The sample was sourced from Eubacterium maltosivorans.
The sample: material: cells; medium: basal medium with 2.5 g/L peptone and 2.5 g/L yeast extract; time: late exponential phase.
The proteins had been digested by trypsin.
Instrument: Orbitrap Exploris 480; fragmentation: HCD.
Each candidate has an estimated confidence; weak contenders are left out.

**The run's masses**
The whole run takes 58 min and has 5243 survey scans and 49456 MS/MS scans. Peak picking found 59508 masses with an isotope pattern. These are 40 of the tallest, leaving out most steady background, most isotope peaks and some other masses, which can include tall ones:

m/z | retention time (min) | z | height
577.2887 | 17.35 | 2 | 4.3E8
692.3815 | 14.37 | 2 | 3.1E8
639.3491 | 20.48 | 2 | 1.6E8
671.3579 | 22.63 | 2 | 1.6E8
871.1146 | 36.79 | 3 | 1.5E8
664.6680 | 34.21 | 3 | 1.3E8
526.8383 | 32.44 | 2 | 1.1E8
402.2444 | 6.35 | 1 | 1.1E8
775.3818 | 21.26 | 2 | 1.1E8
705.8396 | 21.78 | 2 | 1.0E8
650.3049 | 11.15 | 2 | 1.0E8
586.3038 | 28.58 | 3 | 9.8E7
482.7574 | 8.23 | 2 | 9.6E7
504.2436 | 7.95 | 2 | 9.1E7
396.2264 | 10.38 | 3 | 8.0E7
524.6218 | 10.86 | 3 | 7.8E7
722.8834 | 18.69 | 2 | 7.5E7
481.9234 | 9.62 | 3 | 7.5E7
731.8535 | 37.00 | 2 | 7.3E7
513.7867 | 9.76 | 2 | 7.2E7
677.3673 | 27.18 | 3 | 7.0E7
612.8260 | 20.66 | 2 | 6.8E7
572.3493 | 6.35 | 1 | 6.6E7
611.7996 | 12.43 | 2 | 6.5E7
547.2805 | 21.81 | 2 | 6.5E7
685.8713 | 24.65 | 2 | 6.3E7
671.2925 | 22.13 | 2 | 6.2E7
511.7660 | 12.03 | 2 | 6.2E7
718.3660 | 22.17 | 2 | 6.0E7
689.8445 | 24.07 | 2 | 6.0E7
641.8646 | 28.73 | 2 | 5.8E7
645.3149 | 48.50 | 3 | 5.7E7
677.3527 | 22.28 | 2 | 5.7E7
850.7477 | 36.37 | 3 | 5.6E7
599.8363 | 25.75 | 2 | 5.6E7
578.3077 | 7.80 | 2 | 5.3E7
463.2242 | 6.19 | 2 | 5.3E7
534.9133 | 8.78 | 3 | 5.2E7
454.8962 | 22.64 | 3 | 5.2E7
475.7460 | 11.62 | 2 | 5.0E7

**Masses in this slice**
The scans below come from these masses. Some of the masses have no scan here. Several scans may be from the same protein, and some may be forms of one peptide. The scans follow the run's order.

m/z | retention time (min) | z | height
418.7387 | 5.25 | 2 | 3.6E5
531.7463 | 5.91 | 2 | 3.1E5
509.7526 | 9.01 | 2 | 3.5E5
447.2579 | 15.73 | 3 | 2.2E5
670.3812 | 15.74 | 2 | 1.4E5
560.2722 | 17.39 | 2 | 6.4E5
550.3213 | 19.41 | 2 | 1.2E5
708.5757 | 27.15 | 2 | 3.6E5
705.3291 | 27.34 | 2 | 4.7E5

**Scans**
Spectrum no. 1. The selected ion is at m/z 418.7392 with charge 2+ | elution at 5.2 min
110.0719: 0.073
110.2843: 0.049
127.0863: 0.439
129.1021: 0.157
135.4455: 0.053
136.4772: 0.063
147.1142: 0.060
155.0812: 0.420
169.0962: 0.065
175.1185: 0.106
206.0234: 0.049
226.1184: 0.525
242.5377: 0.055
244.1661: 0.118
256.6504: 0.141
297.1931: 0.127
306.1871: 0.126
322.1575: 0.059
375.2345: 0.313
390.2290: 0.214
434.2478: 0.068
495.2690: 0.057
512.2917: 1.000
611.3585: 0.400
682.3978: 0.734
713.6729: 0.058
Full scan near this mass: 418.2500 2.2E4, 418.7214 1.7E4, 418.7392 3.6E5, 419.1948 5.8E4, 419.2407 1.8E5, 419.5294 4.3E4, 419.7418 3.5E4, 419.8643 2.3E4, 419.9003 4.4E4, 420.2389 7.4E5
First choice: GPAVHSLR
How sure: 0.99
Runners-up: nothing close
From: tRNA uridine 5-carboxymethylaminomethyl modification enzyme MnmG (mnmG, A0A4P9CBN3)
Ion assignments: 512.2917 -> y4, 682.3978 -> y6, 226.1184 -> b3, 127.0863 -> a2, 155.0812 -> b2, 611.3585 -> y5, 375.2345 -> y3, 390.2290 -> y7^2, 256.6504 -> y4^2, 306.1871 -> y5^2, 175.1185 -> y1, 110.0719 -> imm(H), 169.0962 -> int(PA), 495.2690 -> y4-NH3

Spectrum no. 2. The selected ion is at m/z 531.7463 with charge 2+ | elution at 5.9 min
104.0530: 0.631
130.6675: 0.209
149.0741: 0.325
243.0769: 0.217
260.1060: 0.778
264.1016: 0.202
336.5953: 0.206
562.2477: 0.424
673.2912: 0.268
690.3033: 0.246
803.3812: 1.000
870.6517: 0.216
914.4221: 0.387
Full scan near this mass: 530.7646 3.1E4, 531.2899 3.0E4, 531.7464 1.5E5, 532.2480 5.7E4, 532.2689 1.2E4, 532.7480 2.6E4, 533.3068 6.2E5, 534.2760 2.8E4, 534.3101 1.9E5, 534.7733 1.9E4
First choice: MQIQNGDEK
How sure: 0.90
Runners-up: nothing close
From: tRNA uridine 5-carboxymethylaminomethyl modification enzyme MnmG (mnmG, A0A4P9CBN3)
Ion assignments: 803.3812 -> y7, 260.1060 -> b2, 104.0530 -> imm(M), 562.2477 -> y5, 914.4221 -> y8-NH3, 673.2912 -> y6-NH3, 690.3033 -> y6, 243.0769 -> b2-NH3

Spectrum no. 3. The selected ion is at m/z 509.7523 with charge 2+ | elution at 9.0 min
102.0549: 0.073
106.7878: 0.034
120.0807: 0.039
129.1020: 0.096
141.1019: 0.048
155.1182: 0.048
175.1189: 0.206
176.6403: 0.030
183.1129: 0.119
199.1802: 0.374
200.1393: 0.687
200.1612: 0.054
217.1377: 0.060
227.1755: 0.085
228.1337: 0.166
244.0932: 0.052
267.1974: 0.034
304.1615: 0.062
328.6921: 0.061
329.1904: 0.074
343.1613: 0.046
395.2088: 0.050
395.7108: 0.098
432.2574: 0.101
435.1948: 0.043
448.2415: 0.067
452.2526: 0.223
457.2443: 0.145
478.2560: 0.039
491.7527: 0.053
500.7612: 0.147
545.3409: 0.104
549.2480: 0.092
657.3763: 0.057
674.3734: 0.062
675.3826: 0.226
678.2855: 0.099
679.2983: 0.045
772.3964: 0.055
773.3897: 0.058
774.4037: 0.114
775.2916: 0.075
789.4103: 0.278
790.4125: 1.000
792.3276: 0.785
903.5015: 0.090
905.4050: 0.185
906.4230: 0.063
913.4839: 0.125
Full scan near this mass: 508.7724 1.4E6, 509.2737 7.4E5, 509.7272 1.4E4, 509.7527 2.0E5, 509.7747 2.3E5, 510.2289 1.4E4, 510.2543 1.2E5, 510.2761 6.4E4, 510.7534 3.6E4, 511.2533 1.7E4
First choice: IINENMER
How sure: 0.99
Runners-up: nothing close
From: tRNA uridine 5-carboxymethylaminomethyl modification enzyme MnmG (mnmG, A0A4P9CBN3)
Ion assignments: 792.3276 -> y6, 199.1802 -> a2, 452.2526 -> b4-H2O, 175.1189 -> y1, 905.4050 -> y7, 678.2855 -> y5, 549.2480 -> y4, 227.1755 -> b2, 102.0549 -> imm(E), 304.1615 -> y2
Likely co-fragmented peptide: NLDELKER, charge 2, m/z 508.77; its peaks: 228.1337 -> b2, 343.1613 -> b3, 432.2574 -> y3, 545.3409 -> y4, 789.4103 -> y6

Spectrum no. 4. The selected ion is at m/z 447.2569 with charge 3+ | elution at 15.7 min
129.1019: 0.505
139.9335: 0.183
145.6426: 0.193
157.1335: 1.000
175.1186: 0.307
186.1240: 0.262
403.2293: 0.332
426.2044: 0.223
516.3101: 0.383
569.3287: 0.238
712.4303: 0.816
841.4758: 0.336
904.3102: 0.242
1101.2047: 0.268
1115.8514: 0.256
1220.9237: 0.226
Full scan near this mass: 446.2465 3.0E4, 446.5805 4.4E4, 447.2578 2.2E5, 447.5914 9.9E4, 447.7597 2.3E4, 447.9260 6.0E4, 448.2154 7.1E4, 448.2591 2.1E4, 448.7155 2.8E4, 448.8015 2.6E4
First choice: AIEGKEPVILDR
How sure: 0.90
Runners-up: nothing close
From: tRNA uridine 5-carboxymethylaminomethyl modification enzyme MnmG (mnmG, A0A4P9CBN3)
Ion assignments: 157.1335 -> a2, 712.4303 -> y6, 516.3101 -> y4, 841.4758 -> y7, 403.2293 -> y3, 175.1186 -> y1, 186.1240 -> int(GK)

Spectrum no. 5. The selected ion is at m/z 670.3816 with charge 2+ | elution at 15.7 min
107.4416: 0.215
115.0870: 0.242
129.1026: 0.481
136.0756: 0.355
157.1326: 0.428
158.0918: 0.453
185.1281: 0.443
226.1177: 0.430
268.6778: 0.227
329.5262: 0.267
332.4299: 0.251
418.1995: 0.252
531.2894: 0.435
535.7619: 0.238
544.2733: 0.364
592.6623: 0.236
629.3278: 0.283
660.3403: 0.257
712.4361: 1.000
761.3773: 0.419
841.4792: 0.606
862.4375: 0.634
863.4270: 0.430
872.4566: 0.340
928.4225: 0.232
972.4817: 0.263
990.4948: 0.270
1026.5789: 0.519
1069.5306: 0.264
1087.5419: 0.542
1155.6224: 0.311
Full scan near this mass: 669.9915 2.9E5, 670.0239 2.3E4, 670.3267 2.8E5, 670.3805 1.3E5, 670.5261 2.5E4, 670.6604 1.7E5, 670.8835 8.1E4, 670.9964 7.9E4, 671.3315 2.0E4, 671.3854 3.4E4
First choice: AIEGKEPVILDR
How sure: 0.90
Runners-up: nothing close
From: tRNA uridine 5-carboxymethylaminomethyl modification enzyme MnmG (mnmG, A0A4P9CBN3)
Ion assignments: 712.4361 -> y6, 841.4792 -> y7, 1026.5789 -> y9, 158.0918 -> y1-NH3, 185.1281 -> b2, 157.1326 -> a2, 1155.6224 -> y10
Likely co-fragmented peptide: NAIDKSEYPQTTELENR, charge 3, m/z 669.99; its peaks: 531.2894 -> y4, 629.3278 -> b6, 761.3773 -> y6, 1087.5419 -> y9

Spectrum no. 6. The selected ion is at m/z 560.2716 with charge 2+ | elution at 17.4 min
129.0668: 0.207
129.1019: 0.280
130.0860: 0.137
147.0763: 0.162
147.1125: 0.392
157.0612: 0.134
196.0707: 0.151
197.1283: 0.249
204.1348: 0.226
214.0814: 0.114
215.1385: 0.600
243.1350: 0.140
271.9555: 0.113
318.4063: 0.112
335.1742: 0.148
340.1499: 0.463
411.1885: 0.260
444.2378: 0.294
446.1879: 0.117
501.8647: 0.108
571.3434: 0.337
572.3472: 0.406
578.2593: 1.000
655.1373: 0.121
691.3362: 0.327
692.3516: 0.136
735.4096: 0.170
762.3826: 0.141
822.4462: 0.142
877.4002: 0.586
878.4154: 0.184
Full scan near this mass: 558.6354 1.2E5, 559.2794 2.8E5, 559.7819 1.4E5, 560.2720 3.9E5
First choice: EIDALGGEMGK
How sure: 0.99
Runners-up: nothing close
From: tRNA uridine 5-carboxymethylaminomethyl modification enzyme MnmG (mnmG, A0A4P9CBN3)
Ion assignments: 578.2593 -> y6, 215.1385 -> a2, 877.4002 -> y9, 340.1499 -> b3-H2O, 147.1125 -> y1, 691.3362 -> y7, 129.1019 -> y1-H2O, 411.1885 -> b4-H2O, 204.1348 -> y2, 335.1742 -> y3, 762.3826 -> y8, 243.1350 -> b2, 130.0860 -> y1-NH3

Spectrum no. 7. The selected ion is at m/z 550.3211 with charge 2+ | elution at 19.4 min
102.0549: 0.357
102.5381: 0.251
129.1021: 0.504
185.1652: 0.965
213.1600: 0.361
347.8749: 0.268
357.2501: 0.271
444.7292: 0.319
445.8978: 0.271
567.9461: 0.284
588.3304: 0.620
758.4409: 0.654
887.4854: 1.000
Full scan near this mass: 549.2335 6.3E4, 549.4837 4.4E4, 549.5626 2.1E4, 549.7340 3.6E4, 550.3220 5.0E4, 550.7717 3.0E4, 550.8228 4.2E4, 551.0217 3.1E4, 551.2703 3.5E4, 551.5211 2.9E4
First choice: VLEGIGSSPIK
How sure: 0.90
Runners-up: nothing close
From: tRNA uridine 5-carboxymethylaminomethyl modification enzyme MnmG (mnmG, A0A4P9CBN3)
Ion assignments: 887.4854 -> y9, 185.1652 -> a2, 758.4409 -> y8, 588.3304 -> y6, 129.1021 -> y1-H2O, 213.1600 -> b2, 102.0549 -> imm(E), 357.2501 -> y3

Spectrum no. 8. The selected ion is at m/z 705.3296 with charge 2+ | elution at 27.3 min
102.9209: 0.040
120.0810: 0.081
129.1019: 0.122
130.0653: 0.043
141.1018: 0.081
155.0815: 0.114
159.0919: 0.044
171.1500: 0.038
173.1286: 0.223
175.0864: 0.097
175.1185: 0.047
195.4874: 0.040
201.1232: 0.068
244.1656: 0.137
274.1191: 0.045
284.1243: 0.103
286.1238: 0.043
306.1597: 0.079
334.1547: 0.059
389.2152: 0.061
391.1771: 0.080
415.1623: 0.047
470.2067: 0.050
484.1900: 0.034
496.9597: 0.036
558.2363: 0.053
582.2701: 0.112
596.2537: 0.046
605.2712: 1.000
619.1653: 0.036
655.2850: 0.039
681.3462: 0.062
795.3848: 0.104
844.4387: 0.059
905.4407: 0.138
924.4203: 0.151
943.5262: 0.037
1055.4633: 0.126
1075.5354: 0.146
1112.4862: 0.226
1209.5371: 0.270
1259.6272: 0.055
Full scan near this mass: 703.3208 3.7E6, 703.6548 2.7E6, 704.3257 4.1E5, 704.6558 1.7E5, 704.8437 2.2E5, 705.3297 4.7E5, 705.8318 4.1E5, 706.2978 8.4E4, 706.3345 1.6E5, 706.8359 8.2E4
First choice: TVPGMENVEFMR
How sure: 0.99
Runners-up: nothing close
From: tRNA uridine 5-carboxymethylaminomethyl modification enzyme MnmG (mnmG, A0A4P9CBN3)
Ion assignments: 605.2712 -> y10^2, 1209.5371 -> y10, 1112.4862 -> y9, 173.1286 -> a2, 924.4203 -> y7, 1055.4633 -> y8, 155.0815 -> int(PG), 582.2701 -> y4, 795.3848 -> y6, 120.0810 -> imm(F), 306.1597 -> y2, 201.1232 -> b2, 175.1185 -> y1, 415.1623 -> int(PGME), 286.1238 -> int(PGM)

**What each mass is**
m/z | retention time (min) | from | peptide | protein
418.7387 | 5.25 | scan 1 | GPAVHSLR | mnmG
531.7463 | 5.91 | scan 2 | MQIQNGDEK | mnmG
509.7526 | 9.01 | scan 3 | IINENMER | mnmG
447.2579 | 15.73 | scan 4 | AIEGKEPVILDR | mnmG
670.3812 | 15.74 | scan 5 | AIEGKEPVILDR | mnmG
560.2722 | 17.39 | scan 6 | EIDALGGEMGK | mnmG
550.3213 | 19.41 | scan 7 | VLEGIGSSPIK | mnmG
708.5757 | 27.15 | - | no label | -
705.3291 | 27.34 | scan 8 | TVPGMENVEFMR | mnmG

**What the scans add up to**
- Scans 1, 2, 3, 4, 5, 6, 7 and 8: 7 peptides of tRNA uridine 5-carboxymethylaminomethyl modification enzyme MnmG (mnmG, A0A4P9CBN3). These scans cover residues 63-73, 90-97, 216-224, 254-261, 327-338, 394-405 and 494-504 of its 633 residues.